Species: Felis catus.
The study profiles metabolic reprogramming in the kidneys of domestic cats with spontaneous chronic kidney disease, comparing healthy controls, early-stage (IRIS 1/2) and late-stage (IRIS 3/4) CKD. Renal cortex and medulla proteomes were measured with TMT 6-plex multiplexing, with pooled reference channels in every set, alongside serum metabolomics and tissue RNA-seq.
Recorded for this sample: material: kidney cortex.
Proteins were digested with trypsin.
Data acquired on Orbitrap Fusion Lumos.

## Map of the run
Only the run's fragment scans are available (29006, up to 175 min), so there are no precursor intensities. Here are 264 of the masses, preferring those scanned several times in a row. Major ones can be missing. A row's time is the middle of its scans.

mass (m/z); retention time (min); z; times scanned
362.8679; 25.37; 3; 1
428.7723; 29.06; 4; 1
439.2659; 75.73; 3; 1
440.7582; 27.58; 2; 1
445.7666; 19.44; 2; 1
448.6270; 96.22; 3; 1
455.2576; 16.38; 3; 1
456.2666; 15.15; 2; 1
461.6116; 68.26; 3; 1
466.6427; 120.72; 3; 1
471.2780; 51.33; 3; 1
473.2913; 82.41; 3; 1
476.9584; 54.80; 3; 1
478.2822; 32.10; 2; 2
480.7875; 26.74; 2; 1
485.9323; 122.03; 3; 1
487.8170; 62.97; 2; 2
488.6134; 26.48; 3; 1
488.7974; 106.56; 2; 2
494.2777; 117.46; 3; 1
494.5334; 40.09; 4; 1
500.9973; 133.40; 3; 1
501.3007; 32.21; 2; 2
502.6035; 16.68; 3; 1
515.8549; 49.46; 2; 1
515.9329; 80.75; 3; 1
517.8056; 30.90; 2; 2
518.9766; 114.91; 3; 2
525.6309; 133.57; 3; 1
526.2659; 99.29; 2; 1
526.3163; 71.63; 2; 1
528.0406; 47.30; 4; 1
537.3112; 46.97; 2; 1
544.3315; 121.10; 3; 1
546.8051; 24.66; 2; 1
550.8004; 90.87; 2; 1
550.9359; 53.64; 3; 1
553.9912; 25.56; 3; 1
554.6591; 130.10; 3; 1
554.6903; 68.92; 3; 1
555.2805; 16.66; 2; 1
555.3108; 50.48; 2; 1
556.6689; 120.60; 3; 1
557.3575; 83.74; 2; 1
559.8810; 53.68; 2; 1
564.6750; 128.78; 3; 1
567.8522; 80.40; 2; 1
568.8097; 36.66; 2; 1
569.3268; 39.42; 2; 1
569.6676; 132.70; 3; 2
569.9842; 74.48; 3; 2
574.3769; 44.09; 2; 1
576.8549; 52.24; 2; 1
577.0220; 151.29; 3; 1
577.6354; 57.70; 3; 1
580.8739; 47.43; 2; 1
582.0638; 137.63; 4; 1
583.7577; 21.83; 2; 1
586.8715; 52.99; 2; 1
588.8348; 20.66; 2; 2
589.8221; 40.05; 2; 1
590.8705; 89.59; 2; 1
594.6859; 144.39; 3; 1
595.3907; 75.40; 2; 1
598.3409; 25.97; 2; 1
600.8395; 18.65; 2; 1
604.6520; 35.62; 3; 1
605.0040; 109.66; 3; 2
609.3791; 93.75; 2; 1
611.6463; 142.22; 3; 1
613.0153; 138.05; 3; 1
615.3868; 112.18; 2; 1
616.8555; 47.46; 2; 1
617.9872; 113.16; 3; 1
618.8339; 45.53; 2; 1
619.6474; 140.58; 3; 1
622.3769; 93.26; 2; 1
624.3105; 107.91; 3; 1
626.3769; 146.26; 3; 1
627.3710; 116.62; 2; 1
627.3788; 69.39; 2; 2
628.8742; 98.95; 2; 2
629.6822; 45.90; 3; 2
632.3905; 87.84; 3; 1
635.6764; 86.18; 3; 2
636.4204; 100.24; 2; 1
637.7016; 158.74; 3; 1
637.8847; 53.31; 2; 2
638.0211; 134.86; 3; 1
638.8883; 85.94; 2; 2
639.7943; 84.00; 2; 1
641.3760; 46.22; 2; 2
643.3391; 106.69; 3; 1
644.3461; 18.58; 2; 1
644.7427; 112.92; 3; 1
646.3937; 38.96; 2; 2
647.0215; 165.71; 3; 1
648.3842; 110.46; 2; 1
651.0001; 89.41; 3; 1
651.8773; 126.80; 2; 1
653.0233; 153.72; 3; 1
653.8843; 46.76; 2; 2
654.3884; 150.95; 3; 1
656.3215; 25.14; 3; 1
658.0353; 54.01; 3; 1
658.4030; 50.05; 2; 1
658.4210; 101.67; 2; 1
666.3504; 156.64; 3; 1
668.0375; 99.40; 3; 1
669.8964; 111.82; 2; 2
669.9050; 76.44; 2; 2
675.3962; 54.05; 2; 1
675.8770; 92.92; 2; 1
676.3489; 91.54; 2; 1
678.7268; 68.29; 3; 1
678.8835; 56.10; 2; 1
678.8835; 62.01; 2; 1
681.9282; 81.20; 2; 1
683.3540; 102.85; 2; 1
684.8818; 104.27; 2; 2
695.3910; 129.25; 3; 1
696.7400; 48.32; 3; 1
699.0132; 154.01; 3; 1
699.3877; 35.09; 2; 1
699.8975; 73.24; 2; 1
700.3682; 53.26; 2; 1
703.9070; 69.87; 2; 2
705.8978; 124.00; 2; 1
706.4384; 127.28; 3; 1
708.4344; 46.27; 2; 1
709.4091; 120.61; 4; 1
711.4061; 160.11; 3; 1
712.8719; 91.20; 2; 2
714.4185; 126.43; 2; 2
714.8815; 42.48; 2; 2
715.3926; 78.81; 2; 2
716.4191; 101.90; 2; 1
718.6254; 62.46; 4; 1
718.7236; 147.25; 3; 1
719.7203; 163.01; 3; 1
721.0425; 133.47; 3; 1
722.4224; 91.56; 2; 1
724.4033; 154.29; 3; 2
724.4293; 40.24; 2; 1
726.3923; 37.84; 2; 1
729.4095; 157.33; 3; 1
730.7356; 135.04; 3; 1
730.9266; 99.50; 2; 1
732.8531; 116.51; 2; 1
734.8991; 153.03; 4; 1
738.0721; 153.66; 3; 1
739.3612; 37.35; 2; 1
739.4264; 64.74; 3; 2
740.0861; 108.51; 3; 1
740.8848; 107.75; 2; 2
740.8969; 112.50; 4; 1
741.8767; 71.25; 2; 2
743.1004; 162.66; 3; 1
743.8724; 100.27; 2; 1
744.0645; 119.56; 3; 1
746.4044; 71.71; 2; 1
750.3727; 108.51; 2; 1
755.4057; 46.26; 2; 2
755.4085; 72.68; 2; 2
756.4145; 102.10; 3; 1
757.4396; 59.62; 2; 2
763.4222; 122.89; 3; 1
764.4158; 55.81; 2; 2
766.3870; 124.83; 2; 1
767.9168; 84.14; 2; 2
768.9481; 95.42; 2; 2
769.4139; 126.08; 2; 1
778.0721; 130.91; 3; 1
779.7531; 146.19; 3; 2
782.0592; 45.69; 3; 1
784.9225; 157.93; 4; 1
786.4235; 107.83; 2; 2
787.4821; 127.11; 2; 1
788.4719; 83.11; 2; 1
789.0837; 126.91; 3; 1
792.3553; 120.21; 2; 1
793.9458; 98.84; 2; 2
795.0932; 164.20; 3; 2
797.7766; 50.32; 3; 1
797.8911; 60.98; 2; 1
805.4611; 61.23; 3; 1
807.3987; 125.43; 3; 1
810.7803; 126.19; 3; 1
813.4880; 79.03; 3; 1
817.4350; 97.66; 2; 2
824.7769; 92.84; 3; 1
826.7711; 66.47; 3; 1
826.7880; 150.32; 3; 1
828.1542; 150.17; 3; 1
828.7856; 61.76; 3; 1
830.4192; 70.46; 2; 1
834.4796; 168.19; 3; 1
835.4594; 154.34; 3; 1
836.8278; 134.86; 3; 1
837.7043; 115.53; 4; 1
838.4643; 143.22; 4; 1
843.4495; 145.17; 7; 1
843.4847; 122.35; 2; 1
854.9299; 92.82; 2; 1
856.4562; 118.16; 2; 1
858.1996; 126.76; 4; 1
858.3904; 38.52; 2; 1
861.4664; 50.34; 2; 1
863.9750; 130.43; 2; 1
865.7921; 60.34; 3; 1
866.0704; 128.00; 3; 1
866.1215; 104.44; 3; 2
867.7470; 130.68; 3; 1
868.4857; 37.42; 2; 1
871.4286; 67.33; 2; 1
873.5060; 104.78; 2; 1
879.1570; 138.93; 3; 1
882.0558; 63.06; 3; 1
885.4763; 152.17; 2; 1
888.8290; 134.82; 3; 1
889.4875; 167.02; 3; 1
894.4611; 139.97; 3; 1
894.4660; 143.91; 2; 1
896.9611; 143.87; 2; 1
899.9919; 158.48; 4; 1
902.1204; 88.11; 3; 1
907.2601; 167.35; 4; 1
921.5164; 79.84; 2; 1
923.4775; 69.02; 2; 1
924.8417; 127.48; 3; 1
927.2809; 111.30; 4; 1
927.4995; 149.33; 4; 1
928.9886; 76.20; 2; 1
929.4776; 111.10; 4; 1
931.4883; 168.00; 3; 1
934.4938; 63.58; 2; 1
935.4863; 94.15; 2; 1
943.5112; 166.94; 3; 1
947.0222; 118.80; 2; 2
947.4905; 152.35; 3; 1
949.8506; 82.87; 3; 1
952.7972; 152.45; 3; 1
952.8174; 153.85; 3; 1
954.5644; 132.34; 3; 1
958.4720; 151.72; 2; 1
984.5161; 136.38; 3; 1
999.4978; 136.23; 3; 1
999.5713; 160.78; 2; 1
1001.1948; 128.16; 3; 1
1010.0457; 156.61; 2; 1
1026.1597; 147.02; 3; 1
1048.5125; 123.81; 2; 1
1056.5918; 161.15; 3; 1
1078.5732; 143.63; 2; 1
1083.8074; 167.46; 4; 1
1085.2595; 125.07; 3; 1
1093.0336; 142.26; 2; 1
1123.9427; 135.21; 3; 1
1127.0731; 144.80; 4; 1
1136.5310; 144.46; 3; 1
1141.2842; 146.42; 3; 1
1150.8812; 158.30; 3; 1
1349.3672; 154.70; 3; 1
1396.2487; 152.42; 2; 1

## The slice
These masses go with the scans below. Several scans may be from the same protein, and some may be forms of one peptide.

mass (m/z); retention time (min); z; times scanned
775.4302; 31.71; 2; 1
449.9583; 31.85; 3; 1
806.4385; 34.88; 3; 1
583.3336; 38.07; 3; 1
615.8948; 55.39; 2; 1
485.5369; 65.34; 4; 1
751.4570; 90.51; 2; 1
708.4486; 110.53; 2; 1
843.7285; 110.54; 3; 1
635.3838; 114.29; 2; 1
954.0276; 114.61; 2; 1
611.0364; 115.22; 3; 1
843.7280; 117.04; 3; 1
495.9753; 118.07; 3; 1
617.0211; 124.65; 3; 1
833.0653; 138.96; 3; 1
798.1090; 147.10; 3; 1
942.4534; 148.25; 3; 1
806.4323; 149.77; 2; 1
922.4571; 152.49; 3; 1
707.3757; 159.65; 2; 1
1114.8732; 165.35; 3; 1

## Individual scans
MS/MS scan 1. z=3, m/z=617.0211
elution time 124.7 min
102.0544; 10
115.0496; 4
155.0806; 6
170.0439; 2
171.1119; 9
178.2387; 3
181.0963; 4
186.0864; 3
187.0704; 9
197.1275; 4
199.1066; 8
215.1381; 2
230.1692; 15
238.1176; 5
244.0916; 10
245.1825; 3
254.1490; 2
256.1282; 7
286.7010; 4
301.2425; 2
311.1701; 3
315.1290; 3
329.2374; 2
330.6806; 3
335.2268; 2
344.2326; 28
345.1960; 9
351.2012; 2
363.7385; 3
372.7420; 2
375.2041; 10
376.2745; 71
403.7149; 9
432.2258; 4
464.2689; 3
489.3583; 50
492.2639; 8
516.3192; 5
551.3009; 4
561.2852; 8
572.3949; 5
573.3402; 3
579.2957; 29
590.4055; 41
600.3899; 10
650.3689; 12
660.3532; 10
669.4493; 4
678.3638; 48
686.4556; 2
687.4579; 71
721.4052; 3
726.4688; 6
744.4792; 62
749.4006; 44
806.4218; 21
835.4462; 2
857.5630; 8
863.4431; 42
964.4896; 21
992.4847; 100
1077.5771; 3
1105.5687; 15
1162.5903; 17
Annotation: 376.2745 -> y1 +K[+229.1629] | 489.3583 -> y2 +L | 245.1825 -> y2^2+ | 590.4055 -> y3 +T | 687.4579 -> y4 +P | 344.2326 -> y4^2+ | 744.4792 -> y5 +G | 372.7420 -> y5^2+ | 857.5630 -> y6 +L | 345.1960 -> b1 +[+229.1629]-D | 492.2639 -> b2 +F | 579.2957 -> b3 +S | 678.3638 -> b4 +V | 749.4006 -> b5 +A | 806.4218 -> b6 +G | 863.4431 -> b7 +G | 992.4847 -> b8 +E | 1105.5687 -> b9 +L | 1162.5903 -> b10 +G | 572.3949 -> y3-H2O | 286.7010 -> y3-H2O^2+ | 669.4493 -> y4-H2O | 335.2268 -> y4-H2O^2+ | 726.4688 -> y5-H2O | 363.7385 -> y5-H2O^2+ | 561.2852 -> b3-H2O | 660.3532 -> b4-H2O | 464.2689 -> a2 | 551.3009 -> a3 | 650.3689 -> a4 | 721.4052 -> a5 | 835.4462 -> a7 | 964.4896 -> a8 | 1077.5771 -> a9 | 115.0496 -> internal-GG | 155.0806 -> internal-GP | 171.1119 -> internal-VA | 181.0963 -> internal-PT-H2O | 186.0864 -> internal-AGG | 187.0704 -> internal-GE | 197.1275 -> internal-TL-H2O | 199.1066 -> internal-PT | 215.1381 -> internal-TL | 238.1176 -> internal-GPT-H2O | 244.0916 -> internal-GGE | 256.1282 -> internal-GPT | 315.1290 -> internal-AGGE | 102.0544 -> E immonium | 230.1692 -> tag ion
Candidate peptides:
- [+229.1629]-DFSVAGGELGPTLK[+229.1629] (prob. 0.99)

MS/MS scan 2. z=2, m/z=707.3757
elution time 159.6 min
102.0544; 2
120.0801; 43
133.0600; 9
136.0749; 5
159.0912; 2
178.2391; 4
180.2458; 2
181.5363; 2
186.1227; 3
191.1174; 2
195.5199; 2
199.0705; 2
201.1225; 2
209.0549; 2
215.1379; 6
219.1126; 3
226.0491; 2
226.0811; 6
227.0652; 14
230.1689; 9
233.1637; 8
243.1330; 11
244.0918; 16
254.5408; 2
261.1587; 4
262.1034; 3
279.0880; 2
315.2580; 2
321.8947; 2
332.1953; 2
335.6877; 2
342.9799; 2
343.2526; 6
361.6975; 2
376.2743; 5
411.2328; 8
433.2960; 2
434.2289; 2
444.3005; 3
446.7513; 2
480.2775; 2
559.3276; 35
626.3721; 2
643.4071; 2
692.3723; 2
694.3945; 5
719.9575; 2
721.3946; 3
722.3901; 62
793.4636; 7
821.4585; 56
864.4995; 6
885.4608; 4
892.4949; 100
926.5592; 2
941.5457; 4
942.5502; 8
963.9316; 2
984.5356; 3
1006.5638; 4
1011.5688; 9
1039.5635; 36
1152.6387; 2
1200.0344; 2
Annotation: 133.0600 -> y1 +N | 262.1034 -> y2 +E | 343.2526 -> b1 +[+229.1629]-L | 444.3005 -> b2 +T | 559.3276 -> b3 +D | 722.3901 -> b4 +Y | 821.4585 -> b5 +V | 892.4949 -> b6 +A | 1039.5635 -> b7 +F | 1152.6387 -> b8 +L | 244.0918 -> y2-H2O | 315.2580 -> a1 | 694.3945 -> a4 | 793.4636 -> a5 | 864.4995 -> a6 | 1011.5688 -> a7 | 191.1174 -> internal-AF-CO | 215.1379 -> internal-LE-CO | 219.1126 -> internal-AF | 233.1637 -> internal-FL-CO | 243.1330 -> internal-LE | 261.1587 -> internal-FL | 332.1953 -> internal-AFL | 102.0544 -> E immonium | 120.0801 -> F immonium | 136.0749 -> Y immonium | 230.1689 -> tag ion
Candidate peptides:
- [+229.1629]-LTDYVAFLEN (prob. 0.99)

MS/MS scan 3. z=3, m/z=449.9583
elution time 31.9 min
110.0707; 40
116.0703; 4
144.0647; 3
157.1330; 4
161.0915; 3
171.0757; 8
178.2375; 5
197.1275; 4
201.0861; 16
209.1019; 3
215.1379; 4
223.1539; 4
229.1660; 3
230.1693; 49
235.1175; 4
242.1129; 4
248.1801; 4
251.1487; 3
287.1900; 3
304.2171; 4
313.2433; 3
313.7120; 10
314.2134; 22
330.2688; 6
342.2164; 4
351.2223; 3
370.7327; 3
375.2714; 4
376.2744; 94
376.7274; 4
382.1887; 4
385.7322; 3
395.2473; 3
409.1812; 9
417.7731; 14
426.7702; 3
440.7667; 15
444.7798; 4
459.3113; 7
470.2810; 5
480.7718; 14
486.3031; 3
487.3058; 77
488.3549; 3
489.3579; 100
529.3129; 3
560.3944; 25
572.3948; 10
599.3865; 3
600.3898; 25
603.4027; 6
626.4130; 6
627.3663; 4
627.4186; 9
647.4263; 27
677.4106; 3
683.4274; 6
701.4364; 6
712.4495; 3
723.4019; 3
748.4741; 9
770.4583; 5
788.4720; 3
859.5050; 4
Annotation: nothing assigned
Candidate peptides: unknown

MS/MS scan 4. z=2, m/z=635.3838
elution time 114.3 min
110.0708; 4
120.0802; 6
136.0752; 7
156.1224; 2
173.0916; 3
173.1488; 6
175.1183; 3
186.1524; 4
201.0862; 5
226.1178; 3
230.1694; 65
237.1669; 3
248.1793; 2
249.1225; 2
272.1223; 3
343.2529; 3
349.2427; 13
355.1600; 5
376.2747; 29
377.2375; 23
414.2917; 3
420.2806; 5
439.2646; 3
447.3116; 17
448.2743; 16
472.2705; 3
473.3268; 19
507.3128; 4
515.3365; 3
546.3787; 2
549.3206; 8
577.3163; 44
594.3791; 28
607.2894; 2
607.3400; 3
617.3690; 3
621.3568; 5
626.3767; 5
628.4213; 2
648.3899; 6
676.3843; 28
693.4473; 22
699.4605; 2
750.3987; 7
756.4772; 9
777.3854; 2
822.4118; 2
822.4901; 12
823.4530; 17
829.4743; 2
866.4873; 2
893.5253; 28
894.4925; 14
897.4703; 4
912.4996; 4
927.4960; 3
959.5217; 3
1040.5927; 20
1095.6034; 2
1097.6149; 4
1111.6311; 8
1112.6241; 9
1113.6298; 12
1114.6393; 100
Annotation: 376.2747 -> y1 +K[+229.1629] | 447.3116 -> y2 +A | 594.3791 -> y3 +F | 693.4473 -> y4 +V | 822.4901 -> y5 +E | 893.5253 -> y6 +A | 377.2375 -> b1 +[+229.1629]-F | 448.2743 -> b2 +A | 577.3163 -> b3 +E | 676.3843 -> b4 +V | 823.4530 -> b5 +F | 894.4925 -> b6 +A | 349.2427 -> a1 | 420.2806 -> a2 | 549.3206 -> a3 | 648.3899 -> a4 | 626.3767 -> p-H2O^2+ | 173.0916 -> internal-AE-CO | 201.0862 -> internal-AE | 120.0802 -> F immonium | 230.1694 -> tag ion
Candidate peptides:
- [+229.1629]-FAEVFAK[+229.1629] (prob. 0.99)

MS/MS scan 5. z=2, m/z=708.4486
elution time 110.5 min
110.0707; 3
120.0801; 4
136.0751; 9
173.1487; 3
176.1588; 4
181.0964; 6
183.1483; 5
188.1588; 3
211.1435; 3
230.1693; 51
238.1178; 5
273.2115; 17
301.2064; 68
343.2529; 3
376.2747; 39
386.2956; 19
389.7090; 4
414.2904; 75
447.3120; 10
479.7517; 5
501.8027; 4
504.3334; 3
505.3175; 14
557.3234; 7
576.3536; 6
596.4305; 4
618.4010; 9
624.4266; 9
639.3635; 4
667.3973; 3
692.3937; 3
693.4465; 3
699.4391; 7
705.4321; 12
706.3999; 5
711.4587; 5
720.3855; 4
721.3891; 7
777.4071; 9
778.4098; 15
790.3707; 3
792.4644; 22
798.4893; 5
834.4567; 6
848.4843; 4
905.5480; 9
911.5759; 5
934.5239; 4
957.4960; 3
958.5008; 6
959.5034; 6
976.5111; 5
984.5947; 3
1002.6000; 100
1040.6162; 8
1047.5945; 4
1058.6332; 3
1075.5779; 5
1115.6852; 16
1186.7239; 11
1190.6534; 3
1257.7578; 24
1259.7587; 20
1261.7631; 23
Annotation: 376.2747 -> y1 +K[+229.1629] | 505.3175 -> y2 +E | 618.4010 -> y3 +L | 705.4321 -> y4 +S | 792.4644 -> y5 +S | 905.5480 -> y6 +L | 1002.6000 -> y7 +P | 501.8027 -> y7^2+ | 1115.6852 -> y8 +L | 301.2064 -> b1 +[+229.1629]-A | 414.2904 -> b2 +L | 624.4266 -> b4 +PL | 711.4587 -> b5 +S | 798.4893 -> b6 +S | 911.5759 -> b7 +L | 1040.6162 -> b8 +E | 984.5947 -> y7-H2O | 693.4465 -> b5-H2O | 273.2115 -> a1 | 386.2956 -> a2 | 596.4305 -> a4 | 699.4391 -> p-H2O^2+ | 183.1483 -> internal-LP-CO | 211.1435 -> internal-LP | 230.1693 -> tag ion
Candidate peptides:
- [+229.1629]-ALPLSSLEK[+229.1629] (prob. 0.99)

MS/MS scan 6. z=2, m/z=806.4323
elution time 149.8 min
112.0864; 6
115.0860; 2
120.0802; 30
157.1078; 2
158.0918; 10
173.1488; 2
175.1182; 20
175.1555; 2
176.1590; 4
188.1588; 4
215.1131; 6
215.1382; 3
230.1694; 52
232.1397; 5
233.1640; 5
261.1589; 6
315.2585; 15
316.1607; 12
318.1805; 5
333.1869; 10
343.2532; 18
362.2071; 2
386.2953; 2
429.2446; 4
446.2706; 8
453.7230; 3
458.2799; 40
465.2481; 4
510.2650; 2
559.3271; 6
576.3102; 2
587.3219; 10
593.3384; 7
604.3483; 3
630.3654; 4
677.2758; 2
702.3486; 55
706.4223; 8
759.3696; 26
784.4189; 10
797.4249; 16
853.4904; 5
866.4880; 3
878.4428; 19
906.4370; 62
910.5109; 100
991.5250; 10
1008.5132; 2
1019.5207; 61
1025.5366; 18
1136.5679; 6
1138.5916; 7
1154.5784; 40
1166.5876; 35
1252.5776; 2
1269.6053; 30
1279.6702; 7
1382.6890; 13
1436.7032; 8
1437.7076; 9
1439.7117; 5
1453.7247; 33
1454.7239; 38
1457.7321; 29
Annotation: 175.1182 -> y1 +R | 232.1397 -> y2 +G | 333.1869 -> y3 +T | 446.2706 -> y4 +I | 593.3384 -> y5 +F | 706.4223 -> y6 +L | 853.4904 -> y7 +F | 910.5109 -> y8 +G | 1025.5366 -> y9 +D | 1154.5784 -> y10 +E | 1269.6053 -> y11 +D | 343.2532 -> b1 +[+229.1629]-L | 458.2799 -> b2 +D | 587.3219 -> b3 +E | 702.3486 -> b4 +D | 759.3696 -> b5 +G | 906.4370 -> b6 +F | 1019.5207 -> b7 +L | 1166.5876 -> b8 +F | 1279.6702 -> b9 +I | 157.1078 -> y1-H2O | 158.0918 -> y1-NH3 | 215.1131 -> y2-NH3 | 316.1607 -> y3-NH3 | 429.2446 -> y4-NH3 | 576.3102 -> y5-NH3 | 1008.5132 -> y9-NH3 | 1136.5679 -> y10-H2O | 1252.5776 -> y11-NH3 | 315.2585 -> a1 | 559.3271 -> a3 | 878.4428 -> a6 | 991.5250 -> a7 | 1138.5916 -> a8 | 797.4249 -> p-H2O^2+ | 215.1382 -> internal-IT | 233.1640 -> internal-FL-CO | 261.1589 -> internal-FL | 318.1805 -> internal-GFL | 362.2071 -> internal-FIT | 465.2481 -> internal-GFLF | 112.0864 -> R-NH3 immonium | 120.0802 -> F immonium | 230.1694 -> tag ion
Candidate peptides:
- [+229.1629]-LDEDGFLFITGR (prob. 0.99)

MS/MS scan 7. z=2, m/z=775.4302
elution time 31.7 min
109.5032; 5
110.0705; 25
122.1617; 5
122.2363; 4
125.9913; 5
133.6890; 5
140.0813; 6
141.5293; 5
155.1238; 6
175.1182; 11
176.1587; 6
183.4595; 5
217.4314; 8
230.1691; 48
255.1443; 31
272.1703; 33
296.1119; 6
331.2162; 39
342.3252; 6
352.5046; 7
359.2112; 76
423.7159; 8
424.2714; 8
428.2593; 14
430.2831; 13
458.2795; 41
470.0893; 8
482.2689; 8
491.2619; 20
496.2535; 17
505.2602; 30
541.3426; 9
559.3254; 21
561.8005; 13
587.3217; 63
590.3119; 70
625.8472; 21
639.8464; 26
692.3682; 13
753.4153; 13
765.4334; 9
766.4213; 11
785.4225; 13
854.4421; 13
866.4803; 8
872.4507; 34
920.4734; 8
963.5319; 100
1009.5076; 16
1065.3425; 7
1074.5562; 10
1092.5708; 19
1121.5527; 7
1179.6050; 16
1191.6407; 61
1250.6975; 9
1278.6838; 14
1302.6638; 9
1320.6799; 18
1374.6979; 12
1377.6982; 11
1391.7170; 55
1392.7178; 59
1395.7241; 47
Annotation: 175.1182 -> y1 +R | 272.1703 -> y2 +P | 428.2593 -> y4 +GV | 541.3426 -> y5 +L | 765.4334 -> y7 +SH | 866.4803 -> y8 +T | 963.5319 -> y9 +P | 482.2689 -> y9^2+ | 1092.5708 -> y10 +E | 1191.6407 -> y11 +V | 359.2112 -> b1 +[+229.1629]-E | 458.2795 -> b2 +V | 587.3217 -> b3 +E | 785.4225 -> b5 +PT | 872.4507 -> b6 +S | 1009.5076 -> b7 +H | 505.2602 -> b7^2+ | 561.8005 -> b8^2+ +L | 1179.6050 -> b9 +G | 590.3119 -> b9^2+ | 1278.6838 -> b10 +V | 639.8464 -> b10^2+ | 255.1443 -> y2-NH3 | 1074.5562 -> y10-H2O | 854.4421 -> b6-H2O | 496.2535 -> b7-H2O^2+ | 331.2162 -> a1 | 430.2831 -> a2 | 559.3254 -> a3 | 766.4213 -> p-H2O^2+ | 110.0705 -> H immonium | 230.1691 -> tag ion
Candidate peptides:
- [+229.1629]-EVEPTSHLGVPR (prob. 0.99)

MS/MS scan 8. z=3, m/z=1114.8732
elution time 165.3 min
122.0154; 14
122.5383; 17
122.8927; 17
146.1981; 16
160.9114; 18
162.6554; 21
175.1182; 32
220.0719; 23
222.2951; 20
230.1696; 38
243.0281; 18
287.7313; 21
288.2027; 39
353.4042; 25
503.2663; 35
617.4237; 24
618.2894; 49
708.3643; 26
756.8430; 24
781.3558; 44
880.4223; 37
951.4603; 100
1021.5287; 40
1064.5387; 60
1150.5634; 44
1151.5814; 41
Annotation: 175.1182 -> y1 +R | 288.2027 -> y2 +I | 708.3643 -> y5 +YQE | 1021.5287 -> y8 +EAI | 1150.5634 -> y9 +E | 503.2663 -> b3 +[+229.1629]-TGD | 618.2894 -> b4 +D | 781.3558 -> b5 +Y | 880.4223 -> b6 +V | 951.4603 -> b7 +A | 1064.5387 -> b8 +I | 230.1696 -> tag ion
Candidate peptides:
- [+229.1629]-TGDDYVAIGADEEELGSQIEEAIYQEIR (prob. 0.90)

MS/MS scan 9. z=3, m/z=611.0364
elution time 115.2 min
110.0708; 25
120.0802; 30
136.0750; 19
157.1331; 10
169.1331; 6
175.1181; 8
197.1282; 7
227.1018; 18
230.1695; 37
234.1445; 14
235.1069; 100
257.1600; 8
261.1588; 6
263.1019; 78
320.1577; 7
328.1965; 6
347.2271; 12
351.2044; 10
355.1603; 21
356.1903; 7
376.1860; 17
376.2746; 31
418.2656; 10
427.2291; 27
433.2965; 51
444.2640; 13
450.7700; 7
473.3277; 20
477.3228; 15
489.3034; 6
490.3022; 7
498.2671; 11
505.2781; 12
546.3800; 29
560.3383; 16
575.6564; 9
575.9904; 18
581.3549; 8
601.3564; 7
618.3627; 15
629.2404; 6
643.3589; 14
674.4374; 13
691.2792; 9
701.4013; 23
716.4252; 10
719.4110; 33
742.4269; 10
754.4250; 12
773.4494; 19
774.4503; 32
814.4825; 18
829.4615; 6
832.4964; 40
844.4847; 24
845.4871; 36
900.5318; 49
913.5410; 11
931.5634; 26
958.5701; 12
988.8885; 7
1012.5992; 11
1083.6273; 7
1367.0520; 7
Annotation: 376.2746 -> y1 +K[+229.1629] | 433.2965 -> y2 +G | 546.3800 -> y3 +I | 674.4374 -> y4 +Q | 900.5318 -> y6 +PE | 450.7700 -> y6^2+ | 505.2781 -> b3 +[+229.1629]-SST | 618.3627 -> b4 +I | 719.4110 -> b5 +T | 832.4964 -> b6 +L | 931.5634 -> b7 +V | 701.4013 -> b5-H2O | 814.4825 -> b6-H2O | 355.1603 -> internal-PEQ | 230.1695 -> tag ion
Candidate peptides:
- [+229.1629]-SSTITLVPEQIGK[+229.1629] (prob. 0.99)

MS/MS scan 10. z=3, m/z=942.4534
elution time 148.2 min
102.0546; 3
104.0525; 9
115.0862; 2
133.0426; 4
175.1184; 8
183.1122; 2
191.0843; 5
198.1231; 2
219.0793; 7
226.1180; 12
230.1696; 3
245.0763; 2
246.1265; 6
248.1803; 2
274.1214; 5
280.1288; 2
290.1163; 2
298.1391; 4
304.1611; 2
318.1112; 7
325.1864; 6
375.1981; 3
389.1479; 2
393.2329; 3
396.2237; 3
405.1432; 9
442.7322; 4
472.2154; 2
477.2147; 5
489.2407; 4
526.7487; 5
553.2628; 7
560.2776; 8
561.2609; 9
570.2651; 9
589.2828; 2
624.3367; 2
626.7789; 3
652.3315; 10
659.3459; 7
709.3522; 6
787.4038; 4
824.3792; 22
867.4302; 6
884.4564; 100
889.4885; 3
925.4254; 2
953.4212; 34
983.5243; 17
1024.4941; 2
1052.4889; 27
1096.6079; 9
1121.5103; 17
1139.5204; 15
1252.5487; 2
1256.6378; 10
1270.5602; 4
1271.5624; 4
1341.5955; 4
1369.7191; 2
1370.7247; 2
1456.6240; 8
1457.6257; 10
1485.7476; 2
Annotation: 175.1184 -> y1 +R | 304.1611 -> y2 +E | 375.1981 -> y3 +A | 489.2407 -> y4 +N | 560.2776 -> y5 +A | 659.3459 -> y6 +V | 787.4038 -> y7 +Q | 884.4564 -> y8 +P | 442.7322 -> y8^2+ | 983.5243 -> y9 +V | 1096.6079 -> y10 +L | 1256.6378 -> y11 +C[+57.0215] | 1369.7191 -> y12 +L | 393.2329 -> b1 +[+229.1629]-Y | 553.2628 -> b2 +C[+57.0215] | 652.3315 -> b3 +V | 709.3522 -> b4 +G | 824.3792 -> b5 +D | 953.4212 -> b6 +E | 1052.4889 -> b7 +V | 1139.5204 -> b8 +S | 1270.5602 -> b9 +M | 1341.5955 -> b10 +A | 1456.6240 -> b11 +D | 472.2154 -> y4-NH3 | 867.4302 -> y8-NH3 | 1121.5103 -> b8-H2O | 1252.5487 -> b9-H2O | 624.3367 -> a3 | 925.4254 -> a6 | 1024.4941 -> a7 | 191.0843 -> internal-SM-CO | 198.1231 -> internal-PQ-CO | 219.0793 -> internal-SM | 226.1180 -> internal-PQ | 245.0763 -> internal-DE | 246.1265 -> internal-LC[+57.0215]-CO | 274.1214 -> internal-LC[+57.0215] | 290.1163 -> internal-SMA | 318.1112 -> internal-MAD | 325.1864 -> internal-VPQ | 389.1479 -> internal-DLC[+57.0215] | 396.2237 -> internal-PQVA | 405.1432 -> internal-SMAD | 102.0546 -> E immonium | 104.0525 -> M immonium | 133.0426 -> C(cam) immonium | 230.1696 -> tag ion | 1271.5624 -> b9 isotope | 1370.7247 -> y12 isotope | 1457.6257 -> b11 isotope
Candidate peptides:
- [+229.1629]-YC[+57.0215]VGDEVSMADLC[+57.0215]LVPQVANAER (prob. 0.99)

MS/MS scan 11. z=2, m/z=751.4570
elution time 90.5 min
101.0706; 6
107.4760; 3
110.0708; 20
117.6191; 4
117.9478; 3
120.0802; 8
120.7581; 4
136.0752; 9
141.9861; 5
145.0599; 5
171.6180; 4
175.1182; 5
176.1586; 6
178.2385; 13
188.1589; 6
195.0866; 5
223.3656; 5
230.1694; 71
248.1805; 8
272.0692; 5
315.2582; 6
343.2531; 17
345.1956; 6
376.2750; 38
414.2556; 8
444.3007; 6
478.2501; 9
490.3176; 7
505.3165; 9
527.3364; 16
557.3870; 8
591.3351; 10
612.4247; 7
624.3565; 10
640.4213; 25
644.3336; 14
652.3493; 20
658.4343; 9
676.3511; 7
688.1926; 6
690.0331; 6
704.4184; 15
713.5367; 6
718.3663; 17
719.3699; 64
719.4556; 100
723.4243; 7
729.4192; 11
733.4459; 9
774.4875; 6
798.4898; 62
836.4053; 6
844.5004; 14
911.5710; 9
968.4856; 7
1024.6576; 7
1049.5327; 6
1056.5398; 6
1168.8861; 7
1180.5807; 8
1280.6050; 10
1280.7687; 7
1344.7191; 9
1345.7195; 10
Annotation: 376.2750 -> y1 +K[+229.1629] | 505.3165 -> y2 +E | 798.4898 -> y5 +PPV | 911.5710 -> y6 +L | 1024.6576 -> y7 +I | 478.2501 -> b2 +[+229.1629]-M[+15.9949]T | 591.3351 -> b3 +I | 704.4184 -> b4 +L | 414.2556 -> b2-CH4SO | 527.3364 -> b3-CH4SO | 640.4213 -> b4-CH4SO | 719.4556 -> p-CH4SO^2+ | 230.1694 -> tag ion
Candidate peptides:
- [+229.1629]-M[+15.9949]TILPPVEK[+229.1629] (prob. 0.99)

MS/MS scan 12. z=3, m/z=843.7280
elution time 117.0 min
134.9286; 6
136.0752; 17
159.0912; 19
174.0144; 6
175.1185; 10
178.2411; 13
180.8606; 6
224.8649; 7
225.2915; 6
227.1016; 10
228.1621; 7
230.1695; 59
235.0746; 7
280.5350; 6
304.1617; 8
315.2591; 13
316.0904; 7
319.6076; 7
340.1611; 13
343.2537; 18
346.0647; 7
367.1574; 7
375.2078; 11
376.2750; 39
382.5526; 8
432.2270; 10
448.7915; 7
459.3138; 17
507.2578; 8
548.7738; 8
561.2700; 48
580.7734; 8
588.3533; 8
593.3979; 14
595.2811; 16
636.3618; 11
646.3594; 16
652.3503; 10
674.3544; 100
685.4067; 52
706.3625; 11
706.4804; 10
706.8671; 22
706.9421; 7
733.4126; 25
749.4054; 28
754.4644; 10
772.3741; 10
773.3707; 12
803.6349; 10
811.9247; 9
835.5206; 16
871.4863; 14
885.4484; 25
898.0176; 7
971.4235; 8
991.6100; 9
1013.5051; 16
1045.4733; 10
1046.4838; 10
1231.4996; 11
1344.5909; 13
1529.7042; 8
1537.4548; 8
Annotation: 376.2750 -> y1 +K[+229.1629] | 652.3503 -> y3 +EM[+15.9949] | 749.4054 -> y4 +P | 375.2078 -> y4^2+ | 432.2270 -> b2 +[+229.1629]-SD | 561.2700 -> b3 +E | 674.3544 -> b4 +L | 885.4484 -> b6 +PN | 1013.5051 -> b7 +Q | 459.3138 -> y2-CH4SO | 588.3533 -> y3-CH4SO | 685.4067 -> y4-CH4SO | 871.4863 -> y5-CH4SO | 646.3594 -> a4 | 340.1611 -> internal-PNQ | 159.0912 -> W immonium | 230.1695 -> tag ion
Candidate peptides:
- [+229.1629]-SDELPNQM[+15.9949]SMTDWPEM[+15.9949]K[+229.1629] (prob. 0.85)
- [+229.1629]-SDELPNQMSM[+15.9949]TDWPEM[+15.9949]K[+229.1629] (prob. 0.10)
Localization is not certain.

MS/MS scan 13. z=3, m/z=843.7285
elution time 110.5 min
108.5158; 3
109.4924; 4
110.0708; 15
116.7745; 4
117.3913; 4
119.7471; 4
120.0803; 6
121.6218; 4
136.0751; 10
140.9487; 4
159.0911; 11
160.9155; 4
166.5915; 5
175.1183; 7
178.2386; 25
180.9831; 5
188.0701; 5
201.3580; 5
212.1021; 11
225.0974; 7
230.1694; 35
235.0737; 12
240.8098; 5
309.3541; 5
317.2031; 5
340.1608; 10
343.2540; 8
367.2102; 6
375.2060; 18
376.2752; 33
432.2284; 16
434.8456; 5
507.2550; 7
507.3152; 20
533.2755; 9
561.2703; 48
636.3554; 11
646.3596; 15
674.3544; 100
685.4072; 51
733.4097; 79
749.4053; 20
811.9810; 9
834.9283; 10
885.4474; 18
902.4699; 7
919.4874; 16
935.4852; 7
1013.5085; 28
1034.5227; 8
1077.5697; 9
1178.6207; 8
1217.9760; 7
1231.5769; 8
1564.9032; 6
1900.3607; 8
The same precursor as scan 12, but 6 min earlier. A modification may sit on another residue here, which would move the fragments between the two sites. Shared peaks include scan 12's b2, b3, b4, b6, b7 and y1.
Annotation: 376.2752 -> y1 +K[+229.1629] | 507.3152 -> y2 +M | 636.3554 -> y3 +E | 733.4097 -> y4 +P | 367.2102 -> y4^2+ | 919.4874 -> y5 +W | 1034.5227 -> y6 +D | 317.2031 -> b1 +[+229.1629]-S | 432.2284 -> b2 +D | 561.2703 -> b3 +E | 674.3544 -> b4 +L | 885.4474 -> b6 +PN | 1013.5085 -> b7 +Q | 902.4699 -> y5-NH3 | 533.2755 -> a3 | 646.3596 -> a4 | 212.1021 -> internal-PN | 235.0737 -> internal-M[+15.9949]S | 340.1608 -> internal-PNQ | 159.0911 -> W immonium | 230.1694 -> tag ion
Candidate peptides:
- [+229.1629]-SDELPNQM[+15.9949]SM[+15.9949]TDWPEMK[+229.1629] (prob. 0.99)

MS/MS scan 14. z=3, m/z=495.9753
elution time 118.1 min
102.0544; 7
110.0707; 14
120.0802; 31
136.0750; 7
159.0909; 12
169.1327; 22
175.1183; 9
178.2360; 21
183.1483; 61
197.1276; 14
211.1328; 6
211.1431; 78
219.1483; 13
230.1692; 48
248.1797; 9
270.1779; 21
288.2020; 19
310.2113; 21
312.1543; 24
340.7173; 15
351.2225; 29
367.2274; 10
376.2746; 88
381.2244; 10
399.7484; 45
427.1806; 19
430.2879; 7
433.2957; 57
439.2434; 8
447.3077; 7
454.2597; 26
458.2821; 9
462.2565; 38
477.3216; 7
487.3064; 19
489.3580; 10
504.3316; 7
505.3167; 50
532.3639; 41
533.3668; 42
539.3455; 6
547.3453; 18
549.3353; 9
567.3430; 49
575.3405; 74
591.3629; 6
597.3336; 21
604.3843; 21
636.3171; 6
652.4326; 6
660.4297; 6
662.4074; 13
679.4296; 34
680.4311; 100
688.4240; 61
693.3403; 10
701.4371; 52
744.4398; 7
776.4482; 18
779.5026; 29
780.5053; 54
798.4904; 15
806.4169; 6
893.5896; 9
Against scan 11, this peptide measures about 16.00 Da lighter. Recurring here: that scan's y1, y2 and y5. Moved by the same mass: that scan's b2 to 462.2565, b3 to 575.3405, b4 to 688.4240.
Annotation: 376.2746 -> y1 +K[+229.1629] | 505.3167 -> y2 +E | 604.3843 -> y3 +V | 701.4371 -> y4 +P | 351.2225 -> y4^2+ | 798.4904 -> y5 +P | 399.7484 -> y5^2+ | 462.2565 -> b2 +[+229.1629]-MT | 575.3405 -> b3 +I | 688.4240 -> b4 +L | 487.3064 -> y2-H2O | 547.3453 -> a3 | 660.4297 -> a4 | 102.0544 -> E immonium | 230.1692 -> tag ion
Candidate peptides:
- [+229.1629]-MTILPPVEK[+229.1629] (prob. 0.99)

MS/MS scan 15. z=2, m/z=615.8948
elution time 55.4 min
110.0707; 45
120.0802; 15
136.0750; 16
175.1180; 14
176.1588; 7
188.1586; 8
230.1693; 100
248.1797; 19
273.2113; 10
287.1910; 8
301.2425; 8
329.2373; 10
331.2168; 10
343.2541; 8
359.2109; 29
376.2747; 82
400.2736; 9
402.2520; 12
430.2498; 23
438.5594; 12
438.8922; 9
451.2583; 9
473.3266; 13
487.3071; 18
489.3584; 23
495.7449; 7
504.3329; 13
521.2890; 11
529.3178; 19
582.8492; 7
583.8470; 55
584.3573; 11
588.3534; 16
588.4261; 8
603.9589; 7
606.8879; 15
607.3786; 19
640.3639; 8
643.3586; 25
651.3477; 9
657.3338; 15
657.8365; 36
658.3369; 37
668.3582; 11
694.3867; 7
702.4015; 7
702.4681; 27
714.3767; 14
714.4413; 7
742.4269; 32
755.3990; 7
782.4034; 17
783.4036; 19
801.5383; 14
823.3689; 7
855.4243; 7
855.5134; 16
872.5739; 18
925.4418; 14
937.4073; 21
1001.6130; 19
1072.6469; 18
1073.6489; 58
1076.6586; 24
Annotation: 376.2747 -> y1 +K[+229.1629] | 489.3584 -> y2 +L | 588.4261 -> y3 +V | 702.4681 -> y4 +N | 801.5383 -> y5 +V | 872.5739 -> y6 +A | 359.2109 -> b1 +[+229.1629]-E | 430.2498 -> b2 +A | 529.3178 -> b3 +V | 643.3586 -> b4 +N | 742.4269 -> b5 +V | 855.5134 -> b6 +L | 331.2168 -> a1 | 402.2520 -> a2 | 606.8879 -> p-H2O^2+ | 607.3786 -> p-NH3^2+ | 230.1693 -> tag ion
Candidate peptides:
- [+229.1629]-EAVNVLK[+229.1629] (prob. 0.99)
Likely co-fragmented peptide: [+229.1629]-GYAFNHSADFETVR, charge 3, m/z 614.97; its peaks: 175.1180 -> y1 | 521.2890 -> b3 | 651.3477 -> y5 | 668.3582 -> b4 | 782.4034 -> b5

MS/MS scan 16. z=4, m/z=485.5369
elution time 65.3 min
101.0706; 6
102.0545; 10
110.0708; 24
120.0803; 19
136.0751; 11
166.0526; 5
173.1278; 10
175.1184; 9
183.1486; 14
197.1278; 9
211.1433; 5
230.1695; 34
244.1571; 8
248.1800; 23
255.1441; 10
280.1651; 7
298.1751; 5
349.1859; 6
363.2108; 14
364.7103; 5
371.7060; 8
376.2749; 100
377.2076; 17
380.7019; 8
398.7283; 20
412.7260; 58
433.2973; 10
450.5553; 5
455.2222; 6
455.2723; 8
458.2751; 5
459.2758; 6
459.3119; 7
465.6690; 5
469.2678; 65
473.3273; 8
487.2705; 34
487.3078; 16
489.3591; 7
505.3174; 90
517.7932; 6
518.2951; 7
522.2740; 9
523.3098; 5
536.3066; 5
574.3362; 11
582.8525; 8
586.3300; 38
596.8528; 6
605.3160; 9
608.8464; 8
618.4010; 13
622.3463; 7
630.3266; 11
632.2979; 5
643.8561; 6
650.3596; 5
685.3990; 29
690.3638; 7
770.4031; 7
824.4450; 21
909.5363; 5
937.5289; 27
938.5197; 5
Relative to scan 5, the neutral mass is about 523.24 Da heavier. Shared peaks include scan 5's y1, y2 and y3. Shifted by that mass: scan 5's b1 to 824.4450 (b6 here), b2 to 937.5289 (b7 here).
Annotation: 376.2749 -> y1 +K[+229.1629] | 505.3174 -> y2 +E | 618.4010 -> y3 +L | 377.2076 -> b5^2+ | 824.4450 -> b6 +A | 412.7260 -> b6^2+ | 937.5289 -> b7 +L | 469.2678 -> b7^2+ | 517.7932 -> b8^2+ +P | 574.3362 -> b9^2+ +L | 487.3078 -> y2-H2O | 244.1571 -> y2-H2O^2+ | 608.8464 -> b10-H2O^2+ | 909.5363 -> a7 | 183.1486 -> internal-LP-CO | 211.1433 -> internal-LP | 280.1651 -> internal-PLS-H2O | 298.1751 -> internal-PLS | 102.0545 -> E immonium | 110.0708 -> H immonium | 230.1695 -> tag ion | 518.2951 -> b8^2+ isotope
Candidate peptides:
- [+229.1629]-ESLGHALPLSSLEK[+229.1629] (prob. 0.99)

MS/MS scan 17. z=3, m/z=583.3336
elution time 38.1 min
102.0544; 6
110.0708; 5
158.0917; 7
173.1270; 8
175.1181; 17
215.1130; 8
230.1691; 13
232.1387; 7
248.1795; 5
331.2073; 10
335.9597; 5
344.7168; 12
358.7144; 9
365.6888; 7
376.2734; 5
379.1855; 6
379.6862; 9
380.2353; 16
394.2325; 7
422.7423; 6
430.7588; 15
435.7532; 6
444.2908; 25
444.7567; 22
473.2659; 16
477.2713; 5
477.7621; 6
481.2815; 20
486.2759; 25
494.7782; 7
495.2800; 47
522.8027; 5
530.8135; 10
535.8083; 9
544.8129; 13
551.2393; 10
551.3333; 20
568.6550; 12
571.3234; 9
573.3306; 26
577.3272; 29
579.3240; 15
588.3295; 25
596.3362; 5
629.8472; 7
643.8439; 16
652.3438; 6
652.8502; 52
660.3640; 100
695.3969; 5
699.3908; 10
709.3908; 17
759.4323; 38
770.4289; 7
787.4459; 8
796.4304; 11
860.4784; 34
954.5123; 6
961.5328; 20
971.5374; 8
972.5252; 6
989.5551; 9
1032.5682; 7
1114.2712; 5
Annotation: 175.1181 -> y1 +R | 232.1387 -> y2 +G | 331.2073 -> y3 +V | 444.2908 -> y4 +I | 573.3306 -> y5 +E | 660.3640 -> y6 +S | 759.4323 -> y7 +V | 860.4784 -> y8 +T | 961.5328 -> y9 +T | 1032.5682 -> y10 +A | 358.7144 -> b5^2+ | 394.2325 -> b6^2+ +A | 444.7567 -> b7^2+ +T | 989.5551 -> b8 +T | 495.2800 -> b8^2+ | 544.8129 -> b9^2+ +V | 588.3295 -> b10^2+ +S | 652.8502 -> b11^2+ +E | 709.3908 -> b12^2+ +I | 158.0917 -> y1-NH3 | 215.1130 -> y2-NH3 | 699.3908 -> b5-NH3 | 770.4289 -> b6-NH3 | 435.7532 -> b7-H2O^2+ | 971.5374 -> b8-H2O | 972.5252 -> b8-NH3 | 486.2759 -> b8-H2O^2+ | 535.8083 -> b9-H2O^2+ | 579.3240 -> b10-H2O^2+ | 643.8439 -> b11-H2O^2+ | 577.3272 -> p-H2O^3+ | 102.0544 -> E immonium | 230.1691 -> tag ion
Candidate peptides:
- [+229.1629]-RVGSSATTVSEIVGR (prob. 0.99)

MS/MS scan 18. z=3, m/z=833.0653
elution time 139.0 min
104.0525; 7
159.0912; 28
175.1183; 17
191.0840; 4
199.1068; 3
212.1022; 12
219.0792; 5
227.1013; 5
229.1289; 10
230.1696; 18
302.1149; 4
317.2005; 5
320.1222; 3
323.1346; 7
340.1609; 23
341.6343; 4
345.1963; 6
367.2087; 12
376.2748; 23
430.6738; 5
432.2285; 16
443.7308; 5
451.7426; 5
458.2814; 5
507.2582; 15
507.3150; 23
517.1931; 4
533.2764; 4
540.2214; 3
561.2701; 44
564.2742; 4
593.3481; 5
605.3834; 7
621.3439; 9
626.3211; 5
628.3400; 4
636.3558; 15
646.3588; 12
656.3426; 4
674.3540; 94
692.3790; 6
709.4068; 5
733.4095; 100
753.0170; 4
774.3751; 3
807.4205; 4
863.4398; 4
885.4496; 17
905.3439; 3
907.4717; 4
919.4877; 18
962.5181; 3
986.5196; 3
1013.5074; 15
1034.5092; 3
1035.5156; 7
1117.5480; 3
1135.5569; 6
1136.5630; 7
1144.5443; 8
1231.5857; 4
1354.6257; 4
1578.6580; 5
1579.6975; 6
Relative to scan 12, the neutral mass is about 31.99 Da lighter. Recurring here: scan 12's b2, b3, b4, b6, b7 and y1.
Annotation: 376.2748 -> y1 +K[+229.1629] | 507.3150 -> y2 +M | 636.3558 -> y3 +E | 733.4095 -> y4 +P | 367.2087 -> y4^2+ | 919.4877 -> y5 +W | 1034.5092 -> y6 +D | 1135.5569 -> y7 +T | 317.2005 -> b1 +[+229.1629]-S | 432.2285 -> b2 +D | 561.2701 -> b3 +E | 674.3540 -> b4 +L | 885.4496 -> b6 +PN | 1013.5074 -> b7 +Q | 1144.5443 -> b8 +M | 1231.5857 -> b9 +S | 1117.5480 -> y7-H2O | 656.3426 -> b4-H2O | 533.2764 -> a3 | 646.3588 -> a4 | 191.0840 -> internal-MS-CO | 199.1068 -> internal-PE-CO | 212.1022 -> internal-PN | 219.0792 -> internal-MS | 227.1013 -> internal-PE | 302.1149 -> internal-DW | 340.1609 -> internal-PNQ | 104.0525 -> M immonium | 159.0912 -> W immonium | 230.1696 -> tag ion | 1136.5630 -> y7 isotope
Candidate peptides:
- [+229.1629]-SDELPNQMSMTDWPEMK[+229.1629] (prob. 0.99)

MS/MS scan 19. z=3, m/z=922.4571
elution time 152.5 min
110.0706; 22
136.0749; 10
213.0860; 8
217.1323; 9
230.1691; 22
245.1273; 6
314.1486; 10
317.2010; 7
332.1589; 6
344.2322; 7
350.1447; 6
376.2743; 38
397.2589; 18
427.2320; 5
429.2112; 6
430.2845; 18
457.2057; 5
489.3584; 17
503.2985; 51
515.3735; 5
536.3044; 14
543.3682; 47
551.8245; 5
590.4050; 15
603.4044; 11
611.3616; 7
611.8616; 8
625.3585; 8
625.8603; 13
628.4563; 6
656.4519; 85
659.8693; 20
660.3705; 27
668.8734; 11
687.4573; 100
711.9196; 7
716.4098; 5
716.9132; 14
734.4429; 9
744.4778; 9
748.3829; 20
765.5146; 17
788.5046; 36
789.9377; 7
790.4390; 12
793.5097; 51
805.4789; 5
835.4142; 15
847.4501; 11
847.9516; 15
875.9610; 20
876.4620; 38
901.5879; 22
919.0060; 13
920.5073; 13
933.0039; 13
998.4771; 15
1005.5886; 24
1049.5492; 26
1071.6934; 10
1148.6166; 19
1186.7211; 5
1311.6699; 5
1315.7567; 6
Annotation: 376.2743 -> y1 +K[+229.1629] | 536.3044 -> y2 +C[+57.0215] | 748.3829 -> y4 +PD | 835.4142 -> y5 +S | 998.4771 -> y6 +Y | 603.4044 -> b3 +[+229.1629]-LFL | 734.4429 -> b4 +M | 805.4789 -> b5 +A | 920.5073 -> b6 +D | 1049.5492 -> b7 +E | 1148.6166 -> b8 +V | 1311.6699 -> b9 +Y | 136.0749 -> Y immonium | 230.1691 -> tag ion
Candidate peptides:
- [+229.1629]-LFLMADEVYQDNVYSPDC[+57.0215]K[+229.1629] (prob. 0.99)

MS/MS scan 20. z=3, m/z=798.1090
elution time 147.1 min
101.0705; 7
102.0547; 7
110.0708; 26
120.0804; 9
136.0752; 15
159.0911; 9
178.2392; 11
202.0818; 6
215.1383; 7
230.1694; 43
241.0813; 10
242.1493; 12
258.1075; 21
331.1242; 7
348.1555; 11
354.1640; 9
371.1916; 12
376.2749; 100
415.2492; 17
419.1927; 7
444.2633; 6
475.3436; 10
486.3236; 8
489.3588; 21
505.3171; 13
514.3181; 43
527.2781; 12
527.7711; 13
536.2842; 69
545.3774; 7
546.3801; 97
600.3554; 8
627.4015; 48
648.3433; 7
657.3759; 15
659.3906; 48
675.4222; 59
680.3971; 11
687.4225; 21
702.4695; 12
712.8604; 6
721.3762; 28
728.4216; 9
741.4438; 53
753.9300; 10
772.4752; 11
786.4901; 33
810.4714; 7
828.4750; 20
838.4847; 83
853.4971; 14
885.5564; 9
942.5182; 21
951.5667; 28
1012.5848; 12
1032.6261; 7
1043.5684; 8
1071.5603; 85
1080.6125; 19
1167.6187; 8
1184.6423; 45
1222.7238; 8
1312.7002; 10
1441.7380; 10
Annotation: 376.2749 -> y1 +K[+229.1629] | 489.3588 -> y2 +L | 546.3801 -> y3 +G | 675.4222 -> y4 +E | 838.4847 -> y5 +Y | 951.5667 -> y6 +L | 1080.6125 -> y7 +E | 415.2492 -> b2 +[+229.1629]-GQ | 514.3181 -> b3 +V | 627.4015 -> b4 +L | 741.4438 -> b5 +N | 828.4750 -> b6 +S | 942.5182 -> b7 +N | 1071.5603 -> b8 +E | 1184.6423 -> b9 +L | 1312.7002 -> b10 +Q | 1441.7380 -> b11 +E | 810.4714 -> b6-H2O | 1167.6187 -> b9-NH3 | 486.3236 -> a3 | 1043.5684 -> a8 | 202.0818 -> internal-NS | 242.1493 -> internal-LQ | 258.1075 -> internal-QE | 331.1242 -> internal-SNE | 371.1916 -> internal-ELQ | 101.0705 -> Q immonium | 102.0547 -> E immonium | 136.0752 -> Y immonium | 230.1694 -> tag ion
Candidate peptides:
- [+229.1629]-GQVLNSNELQELYEGLK[+229.1629] (prob. 0.99)

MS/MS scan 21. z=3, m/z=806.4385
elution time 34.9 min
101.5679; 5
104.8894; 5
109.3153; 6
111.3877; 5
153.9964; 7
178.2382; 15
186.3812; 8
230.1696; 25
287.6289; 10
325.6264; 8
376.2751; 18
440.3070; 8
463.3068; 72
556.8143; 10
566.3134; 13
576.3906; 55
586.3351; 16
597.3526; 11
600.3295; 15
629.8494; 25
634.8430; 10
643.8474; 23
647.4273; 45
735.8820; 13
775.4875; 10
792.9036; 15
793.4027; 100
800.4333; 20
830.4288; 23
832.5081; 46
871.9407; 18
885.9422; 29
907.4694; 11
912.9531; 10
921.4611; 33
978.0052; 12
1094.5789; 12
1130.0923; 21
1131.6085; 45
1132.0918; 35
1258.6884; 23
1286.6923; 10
Annotation: 376.2751 -> y1 +K[+229.1629] | 463.3068 -> y2 +S | 576.3906 -> y3 +L | 647.4273 -> y4 +A | 775.4875 -> y5 +Q | 832.5081 -> y6 +G | 1131.6085 -> y9 +PSD | 566.3134 -> y9^2+ | 556.8143 -> b8^2+ | 600.3295 -> b9^2+ +S | 1286.6923 -> b10 +S | 643.8474 -> b10^2+ | 793.4027 -> b13^2+ +PSD | 885.9422 -> b15^2+ +GQ | 921.4611 -> b16^2+ +A | 978.0052 -> b17^2+ +L | 597.3526 -> b3-NH3 | 634.8430 -> b10-H2O^2+ | 912.9531 -> b16-NH3^2+ | 1258.6884 -> a10 | 800.4333 -> p-H2O^3+ | 230.1696 -> tag ion
Candidate peptides:
- [+229.1629]-EVRPSVTNSSPSDGQALSK[+229.1629] (prob. 0.99)

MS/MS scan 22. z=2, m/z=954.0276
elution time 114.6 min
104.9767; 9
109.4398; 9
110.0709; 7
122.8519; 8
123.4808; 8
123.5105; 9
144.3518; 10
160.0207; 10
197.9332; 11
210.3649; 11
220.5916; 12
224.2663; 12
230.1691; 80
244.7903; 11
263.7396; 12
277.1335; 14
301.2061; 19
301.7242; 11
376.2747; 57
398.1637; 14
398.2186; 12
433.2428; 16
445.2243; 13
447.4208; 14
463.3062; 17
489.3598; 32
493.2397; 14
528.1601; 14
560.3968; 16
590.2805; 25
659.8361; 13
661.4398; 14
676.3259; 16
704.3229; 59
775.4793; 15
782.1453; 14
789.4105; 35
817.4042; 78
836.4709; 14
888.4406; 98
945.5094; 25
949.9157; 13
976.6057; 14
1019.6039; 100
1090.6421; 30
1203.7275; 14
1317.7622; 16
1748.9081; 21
Annotation: 376.2747 -> y1 +K[+229.1629] | 489.3598 -> y2 +L | 560.3968 -> y3 +A | 661.4398 -> y4 +T | 775.4793 -> y5 +N | 1019.6039 -> y7 +PF | 1090.6421 -> y8 +A | 1203.7275 -> y9 +L | 1317.7622 -> y10 +N | 301.2061 -> b1 +[+229.1629]-A | 590.2805 -> b3 +C[+57.0215]E | 704.3229 -> b4 +N | 817.4042 -> b5 +L | 888.4406 -> b6 +A | 433.2428 -> a2 | 676.3259 -> a4 | 789.4105 -> a5 | 945.5094 -> p-NH3^2+ | 230.1691 -> tag ion
Candidate peptides:
- [+229.1629]-AC[+57.0215]ENLAPFNTALK[+229.1629] (prob. 0.99)

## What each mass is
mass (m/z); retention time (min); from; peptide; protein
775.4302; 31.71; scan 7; [+229.1629]-EVEPTSHLGVPR; ACSBG1
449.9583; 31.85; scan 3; unknown; -
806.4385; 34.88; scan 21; [+229.1629]-EVRPSVTNSSPSDGQALSK[+229.1629]; ACSBG1
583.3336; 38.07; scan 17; [+229.1629]-RVGSSATTVSEIVGR; ACSBG1
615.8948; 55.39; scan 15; [+229.1629]-EAVNVLK[+229.1629]; USH1C
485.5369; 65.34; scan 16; [+229.1629]-ESLGHALPLSSLEK[+229.1629]; ACSBG1
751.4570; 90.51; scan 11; [+229.1629]-M[+15.9949]TILPPVEK[+229.1629]; GPT2
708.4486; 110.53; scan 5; [+229.1629]-ALPLSSLEK[+229.1629]; ACSBG1
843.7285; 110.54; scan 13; [+229.1629]-SDELPNQM[+15.9949]SM[+15.9949]TDWPEMK[+229.1629]; SLC45A2
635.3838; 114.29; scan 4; [+229.1629]-FAEVFAK[+229.1629]; SLC45A2
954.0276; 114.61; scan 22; [+229.1629]-AC[+57.0215]ENLAPFNTALK[+229.1629]; AIMP2
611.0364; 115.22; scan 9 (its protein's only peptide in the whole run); [+229.1629]-SSTITLVPEQIGK[+229.1629]; TOM1L1 (rests on one peptide)
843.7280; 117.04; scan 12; [+229.1629]-SDELPNQM[+15.9949]SMTDWPEM[+15.9949]K[+229.1629] (site uncertain); SLC45A2
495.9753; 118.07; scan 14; [+229.1629]-MTILPPVEK[+229.1629]; GPT2
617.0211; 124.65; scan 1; [+229.1629]-DFSVAGGELGPTLK[+229.1629]; ACSBG1
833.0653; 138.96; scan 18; [+229.1629]-SDELPNQMSMTDWPEMK[+229.1629]; SLC45A2
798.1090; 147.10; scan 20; [+229.1629]-GQVLNSNELQELYEGLK[+229.1629]; PDXK
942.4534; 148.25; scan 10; [+229.1629]-YC[+57.0215]VGDEVSMADLC[+57.0215]LVPQVANAER; GSTZ1
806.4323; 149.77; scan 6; [+229.1629]-LDEDGFLFITGR; ACSBG1
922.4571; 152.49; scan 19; [+229.1629]-LFLMADEVYQDNVYSPDC[+57.0215]K[+229.1629]; GPT2
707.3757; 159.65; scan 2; [+229.1629]-LTDYVAFLEN; COP9 signalosome complex subunit 8 (A0ABI7WWX5)
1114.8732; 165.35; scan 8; [+229.1629]-TGDDYVAIGADEEELGSQIEEAIYQEIR; TCEA1

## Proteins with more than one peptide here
- Scans 1, 5, 6, 7, 16, 17 and 21: 7 peptides of Long-chain-fatty-acid--CoA ligase ACSBG1 (ACSBG1, A0ABI7Z3X1). These scans cover residues 104-136, 434-445, 622-633, 706-720 and 756-769 of its 792 residues.
- Scans 4, 12, 13 and 18: 2 peptides of Alpha-methylacyl-CoA racemase (SLC45A2, A0ABI7Y157). These scans cover residues 252-268 and 271-277 of its 362 residues.
- Scans 11, 14 and 19: 2 peptides of alanine transaminase (GPT2, A0ABI7W8L2). These scans cover residues 451-469 and 652-660 of its 724 residues.